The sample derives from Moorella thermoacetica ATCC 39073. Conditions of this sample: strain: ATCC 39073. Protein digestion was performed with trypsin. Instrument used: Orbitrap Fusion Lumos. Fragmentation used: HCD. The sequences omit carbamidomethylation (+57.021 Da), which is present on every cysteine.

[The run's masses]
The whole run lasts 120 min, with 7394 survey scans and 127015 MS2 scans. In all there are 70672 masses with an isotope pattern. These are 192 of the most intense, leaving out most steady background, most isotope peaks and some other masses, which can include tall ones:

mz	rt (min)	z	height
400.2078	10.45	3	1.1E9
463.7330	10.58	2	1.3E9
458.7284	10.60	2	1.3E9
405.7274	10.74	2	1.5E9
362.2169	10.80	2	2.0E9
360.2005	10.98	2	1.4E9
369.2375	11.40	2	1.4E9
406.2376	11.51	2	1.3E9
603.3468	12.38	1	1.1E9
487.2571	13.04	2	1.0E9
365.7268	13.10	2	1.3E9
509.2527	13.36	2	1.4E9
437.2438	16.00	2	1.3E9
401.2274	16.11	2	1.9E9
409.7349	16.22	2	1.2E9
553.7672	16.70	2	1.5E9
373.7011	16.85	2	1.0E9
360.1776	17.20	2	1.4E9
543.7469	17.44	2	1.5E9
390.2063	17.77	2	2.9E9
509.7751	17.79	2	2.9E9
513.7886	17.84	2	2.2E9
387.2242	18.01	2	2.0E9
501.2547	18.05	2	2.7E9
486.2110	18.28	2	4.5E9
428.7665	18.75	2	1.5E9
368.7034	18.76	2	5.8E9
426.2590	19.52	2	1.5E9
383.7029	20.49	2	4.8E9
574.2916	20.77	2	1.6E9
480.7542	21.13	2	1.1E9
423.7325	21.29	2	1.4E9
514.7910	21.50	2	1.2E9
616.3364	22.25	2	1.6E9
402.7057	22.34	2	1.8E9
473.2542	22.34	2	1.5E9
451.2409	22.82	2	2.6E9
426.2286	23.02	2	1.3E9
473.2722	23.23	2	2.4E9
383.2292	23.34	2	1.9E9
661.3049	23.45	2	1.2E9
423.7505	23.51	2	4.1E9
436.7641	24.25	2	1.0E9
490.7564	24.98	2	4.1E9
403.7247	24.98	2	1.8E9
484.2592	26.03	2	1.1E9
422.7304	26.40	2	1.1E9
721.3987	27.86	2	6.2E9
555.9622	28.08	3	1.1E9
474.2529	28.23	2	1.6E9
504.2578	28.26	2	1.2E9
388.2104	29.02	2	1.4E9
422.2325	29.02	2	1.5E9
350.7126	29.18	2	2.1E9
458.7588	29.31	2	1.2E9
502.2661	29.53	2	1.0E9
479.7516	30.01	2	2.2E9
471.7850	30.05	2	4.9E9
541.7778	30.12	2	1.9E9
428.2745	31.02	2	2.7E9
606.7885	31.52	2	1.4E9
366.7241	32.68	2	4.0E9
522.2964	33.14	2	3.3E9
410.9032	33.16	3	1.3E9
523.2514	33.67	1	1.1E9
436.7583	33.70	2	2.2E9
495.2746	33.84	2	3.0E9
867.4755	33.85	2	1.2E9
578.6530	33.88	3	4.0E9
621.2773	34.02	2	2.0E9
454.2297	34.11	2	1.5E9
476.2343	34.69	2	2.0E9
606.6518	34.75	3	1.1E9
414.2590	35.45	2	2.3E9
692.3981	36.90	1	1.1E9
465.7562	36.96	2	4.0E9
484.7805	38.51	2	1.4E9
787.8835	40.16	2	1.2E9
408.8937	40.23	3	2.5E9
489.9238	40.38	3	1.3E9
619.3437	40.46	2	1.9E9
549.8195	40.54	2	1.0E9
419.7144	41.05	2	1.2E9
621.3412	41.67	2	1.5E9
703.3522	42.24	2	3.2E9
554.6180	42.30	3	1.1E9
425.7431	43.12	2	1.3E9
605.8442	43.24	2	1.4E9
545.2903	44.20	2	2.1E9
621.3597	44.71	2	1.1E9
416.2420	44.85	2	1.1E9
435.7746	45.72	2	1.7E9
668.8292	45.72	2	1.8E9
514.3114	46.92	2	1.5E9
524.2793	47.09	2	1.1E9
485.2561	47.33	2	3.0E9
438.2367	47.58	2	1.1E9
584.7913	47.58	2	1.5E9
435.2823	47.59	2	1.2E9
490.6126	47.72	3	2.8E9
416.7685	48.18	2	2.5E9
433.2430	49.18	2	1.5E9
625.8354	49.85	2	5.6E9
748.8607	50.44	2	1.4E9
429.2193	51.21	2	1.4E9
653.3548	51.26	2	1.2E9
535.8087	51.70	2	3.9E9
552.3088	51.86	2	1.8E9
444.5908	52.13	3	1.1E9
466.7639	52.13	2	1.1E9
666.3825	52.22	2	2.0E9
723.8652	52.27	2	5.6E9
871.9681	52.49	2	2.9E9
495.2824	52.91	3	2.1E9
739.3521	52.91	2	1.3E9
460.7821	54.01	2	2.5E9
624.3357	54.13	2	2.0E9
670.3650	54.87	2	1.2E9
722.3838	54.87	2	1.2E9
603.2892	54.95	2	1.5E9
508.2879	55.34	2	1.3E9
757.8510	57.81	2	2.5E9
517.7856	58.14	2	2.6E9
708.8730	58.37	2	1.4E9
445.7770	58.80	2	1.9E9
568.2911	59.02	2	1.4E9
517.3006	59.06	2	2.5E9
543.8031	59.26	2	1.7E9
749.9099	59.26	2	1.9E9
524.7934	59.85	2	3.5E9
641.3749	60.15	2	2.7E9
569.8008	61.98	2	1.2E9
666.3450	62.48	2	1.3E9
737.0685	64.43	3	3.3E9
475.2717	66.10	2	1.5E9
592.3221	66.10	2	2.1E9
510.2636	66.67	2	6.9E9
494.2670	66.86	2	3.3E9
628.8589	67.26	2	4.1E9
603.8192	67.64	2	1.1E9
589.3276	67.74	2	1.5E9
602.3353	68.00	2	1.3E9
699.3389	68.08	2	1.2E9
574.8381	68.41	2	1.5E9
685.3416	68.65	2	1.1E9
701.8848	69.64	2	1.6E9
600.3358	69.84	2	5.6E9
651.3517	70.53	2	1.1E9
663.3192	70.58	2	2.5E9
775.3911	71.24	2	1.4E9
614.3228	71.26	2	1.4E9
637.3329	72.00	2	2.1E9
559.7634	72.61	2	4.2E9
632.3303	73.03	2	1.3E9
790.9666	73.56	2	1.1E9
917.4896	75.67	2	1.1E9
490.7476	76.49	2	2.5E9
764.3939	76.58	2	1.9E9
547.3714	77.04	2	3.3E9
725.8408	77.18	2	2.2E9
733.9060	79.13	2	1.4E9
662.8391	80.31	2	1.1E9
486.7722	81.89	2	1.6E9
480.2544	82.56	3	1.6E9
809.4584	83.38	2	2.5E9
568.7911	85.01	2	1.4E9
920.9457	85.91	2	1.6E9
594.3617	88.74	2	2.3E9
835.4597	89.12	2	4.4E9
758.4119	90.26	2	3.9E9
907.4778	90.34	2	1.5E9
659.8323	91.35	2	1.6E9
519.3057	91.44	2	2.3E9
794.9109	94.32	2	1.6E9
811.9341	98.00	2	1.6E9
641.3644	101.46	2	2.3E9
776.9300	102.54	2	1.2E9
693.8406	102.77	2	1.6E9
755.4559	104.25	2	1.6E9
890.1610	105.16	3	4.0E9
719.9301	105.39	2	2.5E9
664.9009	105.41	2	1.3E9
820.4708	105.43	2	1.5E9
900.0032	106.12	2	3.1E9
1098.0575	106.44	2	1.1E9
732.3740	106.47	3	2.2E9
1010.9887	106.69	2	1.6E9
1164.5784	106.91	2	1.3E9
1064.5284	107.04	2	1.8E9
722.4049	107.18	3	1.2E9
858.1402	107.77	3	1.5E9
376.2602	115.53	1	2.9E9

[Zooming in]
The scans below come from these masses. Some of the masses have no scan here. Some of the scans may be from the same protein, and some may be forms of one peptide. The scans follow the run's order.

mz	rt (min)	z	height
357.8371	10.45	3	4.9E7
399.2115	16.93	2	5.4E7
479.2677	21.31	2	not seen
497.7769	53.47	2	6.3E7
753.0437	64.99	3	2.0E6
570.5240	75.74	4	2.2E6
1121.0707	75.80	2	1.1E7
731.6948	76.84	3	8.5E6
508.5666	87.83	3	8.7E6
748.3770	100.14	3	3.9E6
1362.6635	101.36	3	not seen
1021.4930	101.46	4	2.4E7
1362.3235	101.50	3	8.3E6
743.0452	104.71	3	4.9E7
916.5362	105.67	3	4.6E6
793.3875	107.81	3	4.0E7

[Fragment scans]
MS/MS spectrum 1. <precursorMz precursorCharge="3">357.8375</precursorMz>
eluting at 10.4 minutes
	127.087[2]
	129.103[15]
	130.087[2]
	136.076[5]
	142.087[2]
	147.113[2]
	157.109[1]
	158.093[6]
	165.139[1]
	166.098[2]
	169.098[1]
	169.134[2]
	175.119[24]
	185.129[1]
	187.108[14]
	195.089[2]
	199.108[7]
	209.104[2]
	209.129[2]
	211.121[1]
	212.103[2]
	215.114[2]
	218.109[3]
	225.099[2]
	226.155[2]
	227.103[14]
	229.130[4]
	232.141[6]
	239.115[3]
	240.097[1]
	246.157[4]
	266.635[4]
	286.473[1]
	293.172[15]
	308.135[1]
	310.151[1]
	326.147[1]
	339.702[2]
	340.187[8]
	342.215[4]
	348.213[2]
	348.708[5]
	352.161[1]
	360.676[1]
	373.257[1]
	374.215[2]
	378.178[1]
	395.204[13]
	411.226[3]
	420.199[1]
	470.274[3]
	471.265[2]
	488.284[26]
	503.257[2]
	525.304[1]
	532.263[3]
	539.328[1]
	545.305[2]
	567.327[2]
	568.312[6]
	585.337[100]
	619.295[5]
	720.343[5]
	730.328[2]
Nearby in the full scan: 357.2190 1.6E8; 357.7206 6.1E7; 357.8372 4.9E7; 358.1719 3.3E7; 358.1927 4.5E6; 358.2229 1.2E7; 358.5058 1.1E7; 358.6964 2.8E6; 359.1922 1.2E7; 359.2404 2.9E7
Peak assignments: 175.119 y1 +R; 232.141 y2 +G; 395.204 y3 +Y; 532.263 y4 +H; 266.635 y4(2+); 619.295 y5 +S; 310.151 y5(2+); 720.343 y6 +T; 360.676 y6(2+); 286.473 y7(3+) +H; 352.161 b3 +DVH; 157.109 y1-18; 158.093 y1-17; 215.114 y2-17; 378.178 y3-17; 420.199 y7-18(2+); 187.108 a2; 308.135 int. HTS-18; 326.147 int. HTS; 136.076 Y immonium
Proposed sequence: DVHTSHYGR (0.99)
From: DNA-directed RNA polymerase subunit beta (rpoB, Q2RFN9)

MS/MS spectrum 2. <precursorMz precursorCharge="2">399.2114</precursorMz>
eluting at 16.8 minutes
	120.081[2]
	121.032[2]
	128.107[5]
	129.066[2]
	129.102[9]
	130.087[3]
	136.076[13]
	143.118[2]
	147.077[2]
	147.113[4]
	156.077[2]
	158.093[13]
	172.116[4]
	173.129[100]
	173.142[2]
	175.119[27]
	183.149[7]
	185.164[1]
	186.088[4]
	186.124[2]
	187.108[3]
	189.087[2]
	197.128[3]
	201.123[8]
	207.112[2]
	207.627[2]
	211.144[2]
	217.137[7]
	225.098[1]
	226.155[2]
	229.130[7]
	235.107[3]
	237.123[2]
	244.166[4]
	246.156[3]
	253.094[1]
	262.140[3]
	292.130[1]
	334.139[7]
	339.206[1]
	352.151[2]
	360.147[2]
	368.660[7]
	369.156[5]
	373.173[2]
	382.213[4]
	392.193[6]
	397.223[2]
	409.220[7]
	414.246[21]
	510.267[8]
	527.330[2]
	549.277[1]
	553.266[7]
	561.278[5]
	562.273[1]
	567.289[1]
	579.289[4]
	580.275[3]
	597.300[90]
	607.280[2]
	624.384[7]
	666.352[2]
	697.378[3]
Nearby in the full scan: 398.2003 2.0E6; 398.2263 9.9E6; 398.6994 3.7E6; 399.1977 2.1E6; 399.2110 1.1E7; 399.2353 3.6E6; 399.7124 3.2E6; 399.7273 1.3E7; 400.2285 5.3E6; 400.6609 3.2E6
Peak assignments: 175.119 y1 +R; 246.156 y2 +A; 409.220 y3 +Y; 510.267 y4 +T; 597.300 y5 +S; 201.123 b2 +SI; 158.093 y1-17; 229.130 y2-17; 392.193 y3-17; 579.289 y5-18; 580.275 y5-17; 173.129 a2; 189.087 int. ST; 207.112 int. YA-28; 235.107 int. YA; 334.139 int. STY-18; 352.151 int. STY; 136.076 Y immonium
Proposed sequence: SISTYAR (0.50) / SLSTYAR (0.50)
From: DNA-directed RNA polymerase subunit beta (rpoB, Q2RFN9)

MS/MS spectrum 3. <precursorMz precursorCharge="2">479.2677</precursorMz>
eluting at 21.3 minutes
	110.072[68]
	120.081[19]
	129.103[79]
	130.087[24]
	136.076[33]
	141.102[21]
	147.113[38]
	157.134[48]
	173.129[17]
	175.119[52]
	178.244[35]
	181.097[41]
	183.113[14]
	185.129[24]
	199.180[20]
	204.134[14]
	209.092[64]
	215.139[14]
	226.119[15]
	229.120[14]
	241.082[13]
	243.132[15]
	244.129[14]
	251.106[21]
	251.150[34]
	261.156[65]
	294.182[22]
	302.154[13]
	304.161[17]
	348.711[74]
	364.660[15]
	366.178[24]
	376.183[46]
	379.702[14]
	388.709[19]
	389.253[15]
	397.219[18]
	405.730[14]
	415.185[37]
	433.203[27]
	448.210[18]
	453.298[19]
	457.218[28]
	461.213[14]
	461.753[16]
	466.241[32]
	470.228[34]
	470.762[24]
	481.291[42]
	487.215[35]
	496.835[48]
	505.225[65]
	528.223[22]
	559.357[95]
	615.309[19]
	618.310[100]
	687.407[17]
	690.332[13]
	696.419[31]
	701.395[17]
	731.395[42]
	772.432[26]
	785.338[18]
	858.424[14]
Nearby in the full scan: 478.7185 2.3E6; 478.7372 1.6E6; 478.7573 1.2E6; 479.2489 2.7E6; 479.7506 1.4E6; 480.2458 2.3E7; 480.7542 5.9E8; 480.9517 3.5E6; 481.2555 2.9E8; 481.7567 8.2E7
Peak assignments: 175.119 y1 +R; 389.253 y3 +LT; 559.357 y5 +GI; 696.419 y6 +H; 348.711 y6(2+); 405.730 y7(2+) +N; 397.219 y7-17(2+); 470.762 parent-17(2+); 110.072 H immonium; 120.081 F immonium
Proposed sequence: FNHGILTR (0.98)
From: DNA-directed RNA polymerase subunit beta (rpoB, Q2RFN9)

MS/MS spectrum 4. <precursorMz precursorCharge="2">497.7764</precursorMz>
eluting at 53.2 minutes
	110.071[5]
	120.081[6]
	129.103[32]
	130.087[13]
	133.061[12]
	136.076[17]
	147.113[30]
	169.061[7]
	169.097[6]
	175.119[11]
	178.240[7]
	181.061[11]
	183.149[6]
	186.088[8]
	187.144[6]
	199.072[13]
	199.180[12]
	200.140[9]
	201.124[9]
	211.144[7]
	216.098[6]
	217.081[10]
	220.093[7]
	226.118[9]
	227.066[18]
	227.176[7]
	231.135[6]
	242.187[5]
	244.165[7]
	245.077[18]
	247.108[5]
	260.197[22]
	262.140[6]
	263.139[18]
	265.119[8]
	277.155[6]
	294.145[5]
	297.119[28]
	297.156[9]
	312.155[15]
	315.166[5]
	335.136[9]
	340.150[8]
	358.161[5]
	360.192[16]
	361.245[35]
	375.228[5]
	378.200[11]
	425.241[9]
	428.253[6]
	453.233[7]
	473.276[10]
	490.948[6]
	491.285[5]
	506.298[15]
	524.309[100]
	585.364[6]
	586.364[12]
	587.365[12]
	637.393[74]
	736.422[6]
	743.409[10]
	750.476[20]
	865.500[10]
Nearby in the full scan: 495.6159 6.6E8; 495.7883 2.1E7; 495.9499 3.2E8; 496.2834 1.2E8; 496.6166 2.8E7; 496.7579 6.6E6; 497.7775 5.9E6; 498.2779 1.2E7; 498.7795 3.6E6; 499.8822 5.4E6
Peak assignments: 147.113 y1 +K; 260.197 y2 +I; 361.245 y3 +T; 524.309 y4 +Y; 637.393 y5 +I; 750.476 y6 +I; 865.500 y7 +D; 245.077 b2 +ED; 358.161 b3 +I; 129.103 y1-18; 130.087 y1-17; 242.187 y2-18; 506.298 y4-18; 227.066 b2-18; 340.150 b3-18; 453.233 b4-18; 217.081 a2; 199.180 int. II-28; 227.176 int. II; 247.108 int. YT-18; 265.119 int. YT; 277.155 int. IY; 360.192 int. IYT-18; 378.200 int. IYT; 491.285 int. IIYT; 136.076 Y immonium
Proposed sequence: EDIIYTIK (0.99)
From: DNA-directed RNA polymerase subunit beta (rpoB, Q2RFN9)

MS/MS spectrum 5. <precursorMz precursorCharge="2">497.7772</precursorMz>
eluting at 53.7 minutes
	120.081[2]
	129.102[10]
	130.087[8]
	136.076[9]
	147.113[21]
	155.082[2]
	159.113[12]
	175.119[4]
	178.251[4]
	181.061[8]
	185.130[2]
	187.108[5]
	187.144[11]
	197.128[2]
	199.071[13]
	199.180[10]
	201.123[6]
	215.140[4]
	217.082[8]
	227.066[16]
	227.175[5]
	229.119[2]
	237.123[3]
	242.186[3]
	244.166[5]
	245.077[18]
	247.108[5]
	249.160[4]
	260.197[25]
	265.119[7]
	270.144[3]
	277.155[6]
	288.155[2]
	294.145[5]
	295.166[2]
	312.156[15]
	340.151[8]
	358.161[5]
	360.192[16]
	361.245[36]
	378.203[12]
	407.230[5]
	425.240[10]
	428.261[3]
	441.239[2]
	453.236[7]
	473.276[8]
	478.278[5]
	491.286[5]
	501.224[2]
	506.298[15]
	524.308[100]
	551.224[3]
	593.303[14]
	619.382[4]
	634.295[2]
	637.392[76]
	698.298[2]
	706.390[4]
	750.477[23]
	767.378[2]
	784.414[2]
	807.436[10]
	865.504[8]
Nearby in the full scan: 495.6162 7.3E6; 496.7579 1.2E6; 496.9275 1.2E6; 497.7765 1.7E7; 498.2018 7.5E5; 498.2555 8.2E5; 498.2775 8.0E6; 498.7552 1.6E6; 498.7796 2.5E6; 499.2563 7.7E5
Same precursor as scan 4. Recurring here: that scan's b3, y1, y2, y3, y4, y5, y6 and y7.
Peak assignments: 147.113 y1 +K; 260.197 y2 +I; 361.245 y3 +T; 524.308 y4 +Y; 637.392 y5 +I; 750.477 y6 +I; 865.504 y7 +D; 245.077 b2 +ED; 358.161 b3 +I; 129.102 y1-18; 130.087 y1-17; 242.186 y2-18; 506.298 y4-18; 619.382 y5-18; 227.066 b2-18; 340.151 b3-18; 453.236 b4-18; 217.082 a2; 187.144 int. TI-28; 197.128 int. TI-18; 199.180 int. II-28; 201.123 int. DI-28; 215.140 int. TI; 227.175 int. II; 229.119 int. DI; 237.123 int. YT-28; 247.108 int. YT-18; 249.160 int. IY-28; 265.119 int. YT; 277.155 int. IY; 360.192 int. IYT-18; 378.203 int. IYT; 491.286 int. IIYT; 136.076 Y immonium
Proposed sequence: EDIIYTIK (0.99)
From: DNA-directed RNA polymerase subunit beta (rpoB, Q2RFN9)

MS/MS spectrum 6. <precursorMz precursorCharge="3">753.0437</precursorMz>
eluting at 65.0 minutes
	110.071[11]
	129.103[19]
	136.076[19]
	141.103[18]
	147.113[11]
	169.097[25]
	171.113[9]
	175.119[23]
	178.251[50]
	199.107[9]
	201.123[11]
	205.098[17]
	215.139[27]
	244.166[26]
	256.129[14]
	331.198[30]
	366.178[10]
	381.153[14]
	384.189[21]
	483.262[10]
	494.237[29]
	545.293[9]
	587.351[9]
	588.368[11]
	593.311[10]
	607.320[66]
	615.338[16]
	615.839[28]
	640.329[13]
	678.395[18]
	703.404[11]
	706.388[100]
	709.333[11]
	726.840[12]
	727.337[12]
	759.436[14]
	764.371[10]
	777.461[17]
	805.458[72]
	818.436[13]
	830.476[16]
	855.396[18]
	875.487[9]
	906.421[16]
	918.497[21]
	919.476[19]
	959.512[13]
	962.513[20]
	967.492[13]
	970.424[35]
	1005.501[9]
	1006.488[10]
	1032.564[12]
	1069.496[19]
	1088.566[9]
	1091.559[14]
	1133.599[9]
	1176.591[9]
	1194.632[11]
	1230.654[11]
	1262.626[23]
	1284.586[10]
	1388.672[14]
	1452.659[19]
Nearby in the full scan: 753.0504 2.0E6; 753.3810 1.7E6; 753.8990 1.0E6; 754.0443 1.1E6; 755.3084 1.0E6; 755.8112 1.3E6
Peak assignments: 147.113 y1 +K; 244.166 y2 +P; 331.198 y3 +S; 545.293 y5 +DV; 855.396 y7 +YM[Oxidation]; 970.424 y8 +D; 1069.496 y9 +V; 1284.586 y11 +SQ; 1452.659 y13 +PA; 726.840 y13(2+); 381.153 b4; 494.237 b5 +I; 607.320 b6 +L; 706.388 b7 +V; 805.458 b8 +V; 129.103 y1-18; 906.421 y8-64; 1388.672 y13-64; 678.395 a7; 777.461 a8; 141.103 int. PA-28; 169.097 int. PA; 256.129 int. PAS; 384.189 int. PASQ; 110.071 H immonium; 136.076 Y immonium; 727.337 y13(2+)+i
Proposed sequence: HGGEILVVPASQVDYM[Oxidation]DVSPK (0.99)
From: DNA-directed RNA polymerase subunit beta (rpoB, Q2RFN9)
Probably mixed in: EISSEEATAAIIDR, charge 2, m/z 752.88; its peaks: 175.119 y1; 587.351 y5; 759.436 y7; 830.476 y8; 959.512 y9; 1088.566 y10; 1262.626 y12

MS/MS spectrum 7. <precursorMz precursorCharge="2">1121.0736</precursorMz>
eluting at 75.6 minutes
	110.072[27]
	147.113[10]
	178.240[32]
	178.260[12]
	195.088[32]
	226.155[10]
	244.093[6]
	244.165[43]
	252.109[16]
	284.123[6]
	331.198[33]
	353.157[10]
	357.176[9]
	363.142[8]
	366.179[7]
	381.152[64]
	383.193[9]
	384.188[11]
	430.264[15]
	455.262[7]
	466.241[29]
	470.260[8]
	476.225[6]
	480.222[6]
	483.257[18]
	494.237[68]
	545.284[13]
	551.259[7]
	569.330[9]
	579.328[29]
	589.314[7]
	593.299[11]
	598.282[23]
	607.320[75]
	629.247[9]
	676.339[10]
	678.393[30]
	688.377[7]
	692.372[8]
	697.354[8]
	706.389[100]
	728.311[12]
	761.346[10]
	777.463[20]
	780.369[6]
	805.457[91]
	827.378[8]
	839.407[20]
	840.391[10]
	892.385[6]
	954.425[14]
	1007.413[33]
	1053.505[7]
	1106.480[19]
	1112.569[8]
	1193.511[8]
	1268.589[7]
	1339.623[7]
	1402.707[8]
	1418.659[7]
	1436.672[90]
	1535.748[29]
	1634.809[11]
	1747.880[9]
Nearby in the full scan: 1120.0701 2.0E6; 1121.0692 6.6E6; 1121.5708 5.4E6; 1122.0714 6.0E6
Against scan 6, this peptide measures about 15.98 Da lighter. The peaks in common include scan 6's b4, b5, b6, b7, b8, y1, y2 and y3. Moved by the same mass: scan 6's y7 to 839.407, y9 to 1053.505, y11 to 1268.589, y13 to 1436.672.
Peak assignments: 147.113 y1 +K; 244.165 y2 +P; 331.198 y3 +S; 430.264 y4 +V; 676.339 y6 +MD; 839.407 y7 +Y; 954.425 y8 +D; 1053.505 y9 +V; 1268.589 y11 +SQ; 1339.623 y12 +A; 1436.672 y13 +P; 1535.748 y14 +V; 1634.809 y15 +V; 1747.880 y16 +L; 195.088 b2 +HG; 252.109 b3 +G; 381.152 b4 +E; 494.237 b5 +I; 607.320 b6 +L; 706.389 b7 +V; 805.457 b8 +V; 226.155 y2-18; 1418.659 y13-18; 363.142 b4-18; 476.225 b5-18; 589.314 b6-18; 688.377 b7-18; 353.157 a4; 466.241 a5; 579.328 a6; 678.393 a7; 777.463 a8; 244.093 int. GGE; 357.176 int. GGEI; 384.188 int. PASQ; 483.257 int. PASQV; 598.282 int. PASQVD; 110.072 H immonium
Proposed sequence: HGGEILVVPASQVDYMDVSPK (0.90)
From: DNA-directed RNA polymerase subunit beta (rpoB, Q2RFN9)

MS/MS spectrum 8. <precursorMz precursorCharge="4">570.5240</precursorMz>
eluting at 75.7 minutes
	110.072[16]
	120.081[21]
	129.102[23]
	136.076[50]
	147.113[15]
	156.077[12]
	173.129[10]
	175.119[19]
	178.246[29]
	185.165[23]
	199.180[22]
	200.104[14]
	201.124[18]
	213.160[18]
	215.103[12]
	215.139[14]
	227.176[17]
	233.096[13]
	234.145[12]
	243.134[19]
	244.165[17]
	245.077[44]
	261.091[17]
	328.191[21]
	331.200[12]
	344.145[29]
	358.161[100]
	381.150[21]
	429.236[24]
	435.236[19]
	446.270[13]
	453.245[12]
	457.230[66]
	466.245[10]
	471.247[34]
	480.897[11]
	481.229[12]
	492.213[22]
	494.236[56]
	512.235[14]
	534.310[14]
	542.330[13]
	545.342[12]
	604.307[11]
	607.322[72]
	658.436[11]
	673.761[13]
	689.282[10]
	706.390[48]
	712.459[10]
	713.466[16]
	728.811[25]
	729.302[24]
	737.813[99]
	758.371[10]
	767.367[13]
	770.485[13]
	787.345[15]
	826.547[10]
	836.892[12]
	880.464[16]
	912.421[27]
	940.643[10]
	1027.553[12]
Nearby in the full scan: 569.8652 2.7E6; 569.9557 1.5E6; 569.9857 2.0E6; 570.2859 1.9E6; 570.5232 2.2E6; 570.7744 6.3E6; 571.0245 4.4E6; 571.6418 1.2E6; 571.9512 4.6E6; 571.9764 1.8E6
Peak assignments: 147.113 y1 +K; 244.165 y2 +P; 331.200 y3 +S; 689.282 y12(2+); 737.813 y13(2+) +P; 787.345 y14(2+) +V; 836.892 y15(2+) +V; 381.150 b4; 494.236 b5 +I; 607.322 b6 +L; 706.390 b7 +V; 129.102 y1-18; 728.811 y13-18(2+); 729.302 y13-17(2+); 110.072 H immonium; 136.076 Y immonium
Proposed sequence: HGGEILVVPASQVDYMDVSPK and a calcium ion in place of two protons (+37.947 Da), position not fixed by the fragments (0.40)
From: DNA-directed RNA polymerase subunit beta (rpoB, Q2RFN9), if the peptide is right

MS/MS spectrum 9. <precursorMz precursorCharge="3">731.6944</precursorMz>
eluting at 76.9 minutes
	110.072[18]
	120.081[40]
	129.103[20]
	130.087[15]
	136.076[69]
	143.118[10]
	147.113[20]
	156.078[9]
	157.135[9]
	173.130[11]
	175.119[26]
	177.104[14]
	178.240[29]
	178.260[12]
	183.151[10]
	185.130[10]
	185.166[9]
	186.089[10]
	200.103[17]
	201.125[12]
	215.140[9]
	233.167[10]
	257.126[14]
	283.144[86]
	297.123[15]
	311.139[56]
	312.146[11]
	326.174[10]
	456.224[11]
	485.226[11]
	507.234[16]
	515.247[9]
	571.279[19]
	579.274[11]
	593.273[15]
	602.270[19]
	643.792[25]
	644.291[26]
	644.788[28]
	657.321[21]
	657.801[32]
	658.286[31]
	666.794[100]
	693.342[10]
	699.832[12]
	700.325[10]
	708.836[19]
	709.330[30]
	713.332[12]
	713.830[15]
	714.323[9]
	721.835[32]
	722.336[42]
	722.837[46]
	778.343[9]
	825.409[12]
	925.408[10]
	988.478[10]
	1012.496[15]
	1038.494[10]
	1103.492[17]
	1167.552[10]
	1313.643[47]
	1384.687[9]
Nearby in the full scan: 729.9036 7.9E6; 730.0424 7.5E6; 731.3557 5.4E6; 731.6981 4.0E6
Peak assignments: 147.113 y1 +K; 988.478 y8; 1103.492 y9 +D; 1313.643 y11 +PL; 657.321 y11(2+); 1384.687 y12 +A; 311.139 b2 +YF; 129.103 y1-18; 130.087 y1-17; 283.144 a2; 257.126 int. ANA; 110.072 H immonium; 120.081 F immonium; 136.076 Y immonium
Proposed sequence: YFIAQANAPLDEEGHFLEK with an M+1 precursor (0.85)
From: DNA-directed RNA polymerase subunit beta (rpoB, Q2RFN9)

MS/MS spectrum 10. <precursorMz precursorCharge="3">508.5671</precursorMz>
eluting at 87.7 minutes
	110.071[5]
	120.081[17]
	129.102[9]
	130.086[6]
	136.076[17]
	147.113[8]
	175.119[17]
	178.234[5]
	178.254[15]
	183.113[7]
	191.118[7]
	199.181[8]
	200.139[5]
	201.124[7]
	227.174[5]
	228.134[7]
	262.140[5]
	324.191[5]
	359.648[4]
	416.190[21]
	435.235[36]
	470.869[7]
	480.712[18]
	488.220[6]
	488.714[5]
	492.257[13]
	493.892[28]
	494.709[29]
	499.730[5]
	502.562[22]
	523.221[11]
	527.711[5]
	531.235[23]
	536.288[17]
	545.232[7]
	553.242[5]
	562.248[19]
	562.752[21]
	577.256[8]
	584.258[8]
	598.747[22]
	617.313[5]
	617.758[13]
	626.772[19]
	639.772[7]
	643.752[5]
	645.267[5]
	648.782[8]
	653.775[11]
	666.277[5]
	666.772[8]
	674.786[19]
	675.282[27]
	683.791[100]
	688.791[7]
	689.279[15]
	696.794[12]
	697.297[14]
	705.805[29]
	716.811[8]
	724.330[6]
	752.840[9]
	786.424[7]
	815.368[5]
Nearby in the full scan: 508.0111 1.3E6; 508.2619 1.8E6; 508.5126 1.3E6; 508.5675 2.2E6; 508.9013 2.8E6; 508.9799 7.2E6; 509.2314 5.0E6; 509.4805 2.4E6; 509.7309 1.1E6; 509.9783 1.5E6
Peak assignments: 175.119 y1 +R; 435.235 y3 +PY; 536.288 y4 +T; 584.258 y9(2+); 648.782 y10(2+) +E; 705.805 y11(2+) +N; 470.869 y11(3+); 228.134 b2 +IN; 639.772 y10-18(2+); 696.794 y11-18(2+); 697.297 y11-17(2+); 200.139 a2; 502.562 parent-18(3+); 120.081 F immonium; 136.076 Y immonium
Proposed sequence: INEFGFIETPYR + a calcium ion in place of two protons (+37.947 Da) (site open) (0.90)
From: DNA-directed RNA polymerase subunit beta (rpoB, Q2RFN9)

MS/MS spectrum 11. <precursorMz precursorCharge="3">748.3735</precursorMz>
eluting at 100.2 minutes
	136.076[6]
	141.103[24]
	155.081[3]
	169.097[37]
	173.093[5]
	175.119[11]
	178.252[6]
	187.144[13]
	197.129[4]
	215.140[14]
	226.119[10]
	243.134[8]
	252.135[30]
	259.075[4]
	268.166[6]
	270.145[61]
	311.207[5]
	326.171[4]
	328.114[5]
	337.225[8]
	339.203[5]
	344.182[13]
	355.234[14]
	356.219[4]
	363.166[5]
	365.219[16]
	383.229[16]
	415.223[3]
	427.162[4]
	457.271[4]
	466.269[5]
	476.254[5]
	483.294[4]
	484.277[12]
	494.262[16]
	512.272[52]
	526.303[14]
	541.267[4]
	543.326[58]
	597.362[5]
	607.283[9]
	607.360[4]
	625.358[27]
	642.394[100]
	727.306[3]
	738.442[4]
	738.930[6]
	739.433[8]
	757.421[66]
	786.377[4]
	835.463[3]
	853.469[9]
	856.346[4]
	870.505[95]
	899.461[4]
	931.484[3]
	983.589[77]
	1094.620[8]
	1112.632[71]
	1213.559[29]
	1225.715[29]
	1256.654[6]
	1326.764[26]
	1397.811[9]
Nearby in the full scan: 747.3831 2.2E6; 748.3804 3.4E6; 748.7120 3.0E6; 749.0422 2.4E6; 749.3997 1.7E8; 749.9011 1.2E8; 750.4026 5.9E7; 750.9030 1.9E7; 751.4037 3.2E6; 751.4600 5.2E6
Peak assignments: 175.119 y1 +R; 727.306 y6; 856.346 y7 +E; 1213.559 y10 +PFL; 607.283 y10(2+); 259.075 b2-17; 786.377 b8-18; 899.461 b9-18
Proposed sequence: QM[Oxidation]VSVATALIPFLEHDDANR (0.60)
From: DNA-directed RNA polymerase subunit beta (rpoB, Q2RFN9), if the peptide is right

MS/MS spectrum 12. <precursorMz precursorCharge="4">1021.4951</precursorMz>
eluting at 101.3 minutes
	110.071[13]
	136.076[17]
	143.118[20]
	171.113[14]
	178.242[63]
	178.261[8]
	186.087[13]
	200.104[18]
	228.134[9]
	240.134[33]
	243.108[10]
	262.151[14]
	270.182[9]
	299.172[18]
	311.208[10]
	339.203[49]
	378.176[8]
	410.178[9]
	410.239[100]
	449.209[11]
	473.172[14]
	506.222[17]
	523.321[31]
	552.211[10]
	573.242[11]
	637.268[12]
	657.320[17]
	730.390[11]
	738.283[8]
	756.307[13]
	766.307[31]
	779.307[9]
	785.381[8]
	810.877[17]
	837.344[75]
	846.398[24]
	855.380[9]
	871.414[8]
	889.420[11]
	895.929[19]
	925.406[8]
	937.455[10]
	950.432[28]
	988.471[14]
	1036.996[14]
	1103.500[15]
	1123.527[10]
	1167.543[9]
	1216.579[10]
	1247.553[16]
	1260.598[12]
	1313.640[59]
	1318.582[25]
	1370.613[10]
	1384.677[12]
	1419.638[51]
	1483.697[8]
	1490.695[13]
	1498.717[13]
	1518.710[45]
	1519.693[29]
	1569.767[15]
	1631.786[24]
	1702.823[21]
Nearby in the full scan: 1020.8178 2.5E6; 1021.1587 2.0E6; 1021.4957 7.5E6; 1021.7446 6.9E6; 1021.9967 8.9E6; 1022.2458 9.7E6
Peak assignments: 730.390 y6; 988.471 y8 +EE; 1103.500 y9 +D; 1216.579 y10 +L; 1313.640 y11 +P; 657.320 y11(2+); 1384.677 y12 +A; 1498.717 y13 +N; 1569.767 y14 +A; 785.381 y14(2+); 1490.695 y26(2+); 171.113 b2 +GI; 270.182 b3 +V; 143.118 a2; 506.222 int. QVDY; 110.071 H immonium; 136.076 Y immonium
Proposed sequence: GIVTNQVDYLTADEEDKYFIAQANAPLDEEGHFLEK (0.90)
From: DNA-directed RNA polymerase subunit beta (rpoB, Q2RFN9)

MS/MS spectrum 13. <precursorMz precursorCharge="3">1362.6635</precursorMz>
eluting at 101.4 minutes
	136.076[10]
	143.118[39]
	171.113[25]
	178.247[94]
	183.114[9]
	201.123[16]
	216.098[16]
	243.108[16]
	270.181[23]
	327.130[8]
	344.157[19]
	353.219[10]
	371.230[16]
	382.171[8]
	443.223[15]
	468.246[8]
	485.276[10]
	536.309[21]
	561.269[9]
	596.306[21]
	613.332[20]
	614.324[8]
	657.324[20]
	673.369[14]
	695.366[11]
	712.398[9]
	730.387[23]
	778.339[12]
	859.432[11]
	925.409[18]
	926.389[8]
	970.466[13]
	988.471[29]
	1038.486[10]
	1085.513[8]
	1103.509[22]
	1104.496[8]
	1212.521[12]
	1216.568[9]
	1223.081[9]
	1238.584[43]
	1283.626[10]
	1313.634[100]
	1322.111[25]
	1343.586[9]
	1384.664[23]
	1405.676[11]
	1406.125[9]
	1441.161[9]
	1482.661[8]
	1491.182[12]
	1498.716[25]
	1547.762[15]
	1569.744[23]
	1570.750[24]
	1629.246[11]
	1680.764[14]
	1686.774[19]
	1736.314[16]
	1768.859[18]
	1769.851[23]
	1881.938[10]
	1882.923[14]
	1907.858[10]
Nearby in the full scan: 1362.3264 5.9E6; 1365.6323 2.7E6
Peak assignments: 536.309 y4; 673.369 y5 +H; 730.387 y6 +G; 859.432 y7 +E; 988.471 y8 +E; 1103.509 y9 +D; 1216.568 y10 +L; 1313.634 y11 +P; 657.324 y11(2+); 1384.664 y12 +A; 1498.716 y13 +N; 1569.744 y14 +A; 1769.851 y16 +AQ[Deamidated]; 1882.923 y17 +I; 1491.182 y26(2+); 1629.246 y28(2+) +YL; 1686.774 y29(2+) +D; 1736.314 y30(2+) +V; 1907.858 y33(2+) +TNQ; 171.113 b2 +GI; 270.181 b3 +V; 371.230 b4 +T; 485.276 b5 +N; 613.332 b6 +Q; 712.398 b7 +V; 970.466 y8-18; 1680.764 y15-18; 1482.661 y26-17(2+); 353.219 b4-18; 468.246 b5-17; 596.306 b6-17; 695.366 b7-17; 143.118 a2; 183.114 int. VT-18; 201.123 int. VT; 216.098 int. TN; 243.108 int. NQ; 344.157 int. TNQ; 443.223 int. VTNQ; 136.076 Y immonium; 1570.750 y14+i
Proposed sequence: GIVTNQVDYLTADEEDKYFIAQ[Deamidated]ANAPLDEEGHFLEK with an M+2 precursor (0.55) / GIVTNQVDYLTADEEDKYFIAQAN[Deamidated]APLDEEGHFLEK with an M+2 precursor (0.30)
From: DNA-directed RNA polymerase subunit beta (rpoB, Q2RFN9)

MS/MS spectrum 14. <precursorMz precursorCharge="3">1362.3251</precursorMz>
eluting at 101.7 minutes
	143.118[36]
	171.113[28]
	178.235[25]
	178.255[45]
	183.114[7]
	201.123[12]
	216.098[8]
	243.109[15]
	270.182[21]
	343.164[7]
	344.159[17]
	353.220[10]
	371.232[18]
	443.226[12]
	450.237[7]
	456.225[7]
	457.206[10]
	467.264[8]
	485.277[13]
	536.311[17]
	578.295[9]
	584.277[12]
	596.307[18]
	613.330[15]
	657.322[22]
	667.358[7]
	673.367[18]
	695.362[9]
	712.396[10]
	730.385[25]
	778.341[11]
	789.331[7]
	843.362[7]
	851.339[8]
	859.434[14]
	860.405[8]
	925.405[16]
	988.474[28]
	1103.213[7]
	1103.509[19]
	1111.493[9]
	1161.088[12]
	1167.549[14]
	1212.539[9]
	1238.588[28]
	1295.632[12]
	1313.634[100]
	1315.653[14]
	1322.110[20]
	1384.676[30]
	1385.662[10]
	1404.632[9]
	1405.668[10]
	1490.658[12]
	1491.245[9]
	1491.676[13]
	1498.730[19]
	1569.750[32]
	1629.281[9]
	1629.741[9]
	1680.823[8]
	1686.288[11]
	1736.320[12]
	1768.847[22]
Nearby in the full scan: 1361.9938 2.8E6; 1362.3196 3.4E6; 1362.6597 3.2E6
Peak assignments: 536.311 y4; 673.367 y5 +H; 730.385 y6 +G; 859.434 y7 +E; 988.474 y8 +E; 1103.509 y9 +D; 1313.634 y11 +PL; 657.322 y11(2+); 1384.676 y12 +A; 1498.730 y13 +N; 1569.750 y14 +A; 1768.847 y16 +AQ; 1404.632 y24(2+); 1686.288 y29(2+); 171.113 b2 +GI; 270.182 b3 +V; 371.232 b4 +T; 485.277 b5 +N; 613.330 b6 +Q; 712.396 b7 +V; 1385.662 b25(2+); 1295.632 y11-18; 353.220 b4-18; 467.264 b5-18; 596.307 b6-17; 695.362 b7-17; 143.118 a2; 183.114 int. VT-18; 201.123 int. VT; 216.098 int. TN; 243.109 int. NQ; 343.164 int. QVD; 344.159 int. TNQ; 443.226 int. VTNQ; 457.206 int. NQVD
Proposed sequence: GIVTNQVDYLTADEEDKYFIAQANAPLDEEGHFLEK with an M+2 precursor (0.99)
From: DNA-directed RNA polymerase subunit beta (rpoB, Q2RFN9)

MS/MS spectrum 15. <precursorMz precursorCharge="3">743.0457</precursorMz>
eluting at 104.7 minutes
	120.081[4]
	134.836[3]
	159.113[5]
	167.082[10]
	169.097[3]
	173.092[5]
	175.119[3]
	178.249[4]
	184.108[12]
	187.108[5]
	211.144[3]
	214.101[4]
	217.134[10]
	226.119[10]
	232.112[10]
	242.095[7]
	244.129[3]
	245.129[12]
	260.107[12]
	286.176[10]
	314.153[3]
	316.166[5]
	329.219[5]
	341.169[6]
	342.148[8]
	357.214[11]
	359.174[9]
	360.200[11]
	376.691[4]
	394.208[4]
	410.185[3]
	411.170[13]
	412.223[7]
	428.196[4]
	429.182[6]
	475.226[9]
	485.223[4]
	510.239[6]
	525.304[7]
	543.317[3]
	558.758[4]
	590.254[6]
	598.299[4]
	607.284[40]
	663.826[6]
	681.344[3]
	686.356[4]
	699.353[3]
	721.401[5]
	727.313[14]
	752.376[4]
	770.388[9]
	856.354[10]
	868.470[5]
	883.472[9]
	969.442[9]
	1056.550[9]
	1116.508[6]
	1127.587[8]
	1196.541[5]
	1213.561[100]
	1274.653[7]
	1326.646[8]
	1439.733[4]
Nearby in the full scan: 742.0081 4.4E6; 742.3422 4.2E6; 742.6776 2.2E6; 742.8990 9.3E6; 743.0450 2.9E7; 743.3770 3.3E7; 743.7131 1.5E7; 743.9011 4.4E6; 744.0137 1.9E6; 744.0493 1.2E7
Peak assignments: 175.119 y1 +R; 360.200 y3 +AN; 475.226 y4 +D; 590.254 y5 +D; 727.313 y6 +H; 856.354 y7 +E; 969.442 y8 +L; 485.223 y8(2+); 1116.508 y9 +F; 558.758 y9(2+); 1213.561 y10 +P; 607.284 y10(2+); 1326.646 y11 +I; 663.826 y11(2+); 1439.733 y12 +L; 260.107 b2 +QM; 359.174 b3 +V; 1196.541 y10-17; 242.095 b2-18; 342.148 b3-17; 428.196 b4-18; 429.182 b4-17; 598.299 b6-18; 699.353 b7-18; 770.388 b8-18; 883.472 b9-18; 232.112 a2; 159.113 int. VS-28; 169.097 int. VS-18; 173.092 int. AT; 187.108 int. VS; 217.134 int. PF-28; 226.119 int. ATA-18; 244.129 int. ATA; 245.129 int. PF; 286.176 int. VSV; 357.214 int. VSVA; 120.081 F immonium
Proposed sequence: QMVSVATALIPFLEHDDANR (0.99)
From: DNA-directed RNA polymerase subunit beta (rpoB, Q2RFN9)
Probably mixed in: IPFASTFAVFATGR, charge 2, m/z 742.90; its peaks: 211.144 b2; 721.401 y7; 868.470 y8; 1056.550 y10; 1127.587 y11; 1274.653 y12

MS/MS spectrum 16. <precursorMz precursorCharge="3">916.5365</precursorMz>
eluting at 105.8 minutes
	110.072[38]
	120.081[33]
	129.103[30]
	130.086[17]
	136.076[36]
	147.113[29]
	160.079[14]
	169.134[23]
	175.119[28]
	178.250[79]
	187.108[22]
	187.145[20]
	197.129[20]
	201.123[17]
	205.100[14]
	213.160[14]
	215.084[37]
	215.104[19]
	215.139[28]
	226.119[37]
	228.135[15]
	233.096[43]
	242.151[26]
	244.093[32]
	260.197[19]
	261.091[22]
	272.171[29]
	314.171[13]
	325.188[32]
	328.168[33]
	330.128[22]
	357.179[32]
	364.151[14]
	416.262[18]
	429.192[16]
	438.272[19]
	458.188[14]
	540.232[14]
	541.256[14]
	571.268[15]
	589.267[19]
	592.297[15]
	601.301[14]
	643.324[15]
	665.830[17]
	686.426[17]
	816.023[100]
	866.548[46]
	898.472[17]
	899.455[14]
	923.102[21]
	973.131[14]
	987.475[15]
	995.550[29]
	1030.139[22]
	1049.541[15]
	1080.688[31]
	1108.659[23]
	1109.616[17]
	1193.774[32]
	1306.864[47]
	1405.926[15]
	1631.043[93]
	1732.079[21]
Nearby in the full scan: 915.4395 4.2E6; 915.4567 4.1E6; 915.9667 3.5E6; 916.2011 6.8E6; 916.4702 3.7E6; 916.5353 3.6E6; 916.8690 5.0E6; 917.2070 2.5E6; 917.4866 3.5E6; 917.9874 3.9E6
Peak assignments: 147.113 y1 +K; 260.197 y2 +I; 1080.688 y10; 1193.774 y11 +I; 1306.864 y12 +L; 1405.926 y13 +V; 1631.043 y15 +PQ; 816.023 y15(2+); 1732.079 y16 +T; 866.548 y16(2+); 1030.139 y19(2+) +DVI; 233.096 b2 +MT; 589.267 b5 +IQD; 129.103 y1-18; 130.086 y1-17; 215.084 b2-18; 328.168 b3-18; 205.100 a2; 242.151 int. VAA; 314.171 int. VDV; 325.188 int. PQV; 330.128 int. DVD; 357.179 int. IQD; 438.272 int. PQVL; 458.188 int. QDVD
Proposed sequence: MTIQDVDVITPQVLINIRPVVAAIK with an M+1 precursor (0.99)
From: DNA-directed RNA polymerase subunit beta (rpoB, Q2RFN9)

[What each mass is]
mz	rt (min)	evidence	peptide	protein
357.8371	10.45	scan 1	DVHTSHYGR	rpoB
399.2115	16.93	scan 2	SISTYAR (I or L uncertain)	rpoB
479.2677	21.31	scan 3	FNHGILTR	rpoB
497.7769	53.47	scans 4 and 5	EDIIYTIK	rpoB
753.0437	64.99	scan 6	HGGEILVVPASQVDYM[Oxidation]DVSPK	rpoB
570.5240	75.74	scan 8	HGGEILVVPASQVDYMDVSPK plus a calcium ion in place of two protons (+37.947 Da), site not determined (only a guess)	rpoB, if the peptide is right
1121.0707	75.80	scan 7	HGGEILVVPASQVDYMDVSPK	rpoB
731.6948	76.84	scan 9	YFIAQANAPLDEEGHFLEK with an M+1 precursor	rpoB
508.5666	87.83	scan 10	INEFGFIETPYR, carrying a calcium ion in place of two protons (+37.947 Da) at an undetermined site	rpoB
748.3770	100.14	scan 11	QM[Oxidation]VSVATALIPFLEHDDANR (uncertain)	rpoB, if the peptide is right
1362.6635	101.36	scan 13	GIVTNQVDYLTADEEDKYFIAQ[Deamidated]ANAPLDEEGHFLEK with an M+2 precursor (uncertain)	rpoB
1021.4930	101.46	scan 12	GIVTNQVDYLTADEEDKYFIAQANAPLDEEGHFLEK	rpoB
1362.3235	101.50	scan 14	GIVTNQVDYLTADEEDKYFIAQANAPLDEEGHFLEK with an M+2 precursor	rpoB
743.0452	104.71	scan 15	QMVSVATALIPFLEHDDANR	rpoB
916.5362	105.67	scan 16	MTIQDVDVITPQVLINIRPVVAAIK with an M+1 precursor	rpoB
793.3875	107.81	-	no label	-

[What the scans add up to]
- Scans 1, 2, 3, 4, 5, 6, 7, 9, 10, 12, 13, 14, 15 and 16: 10 peptides of DNA-directed RNA polymerase subunit beta (rpoB, Q2RFN9). These scans cover residues 277-284, 299-306, 355-379, 425-433, 450-468, 475-510 and 516-556 of its 1141 residues. Scans 8 and 11 may belong here too.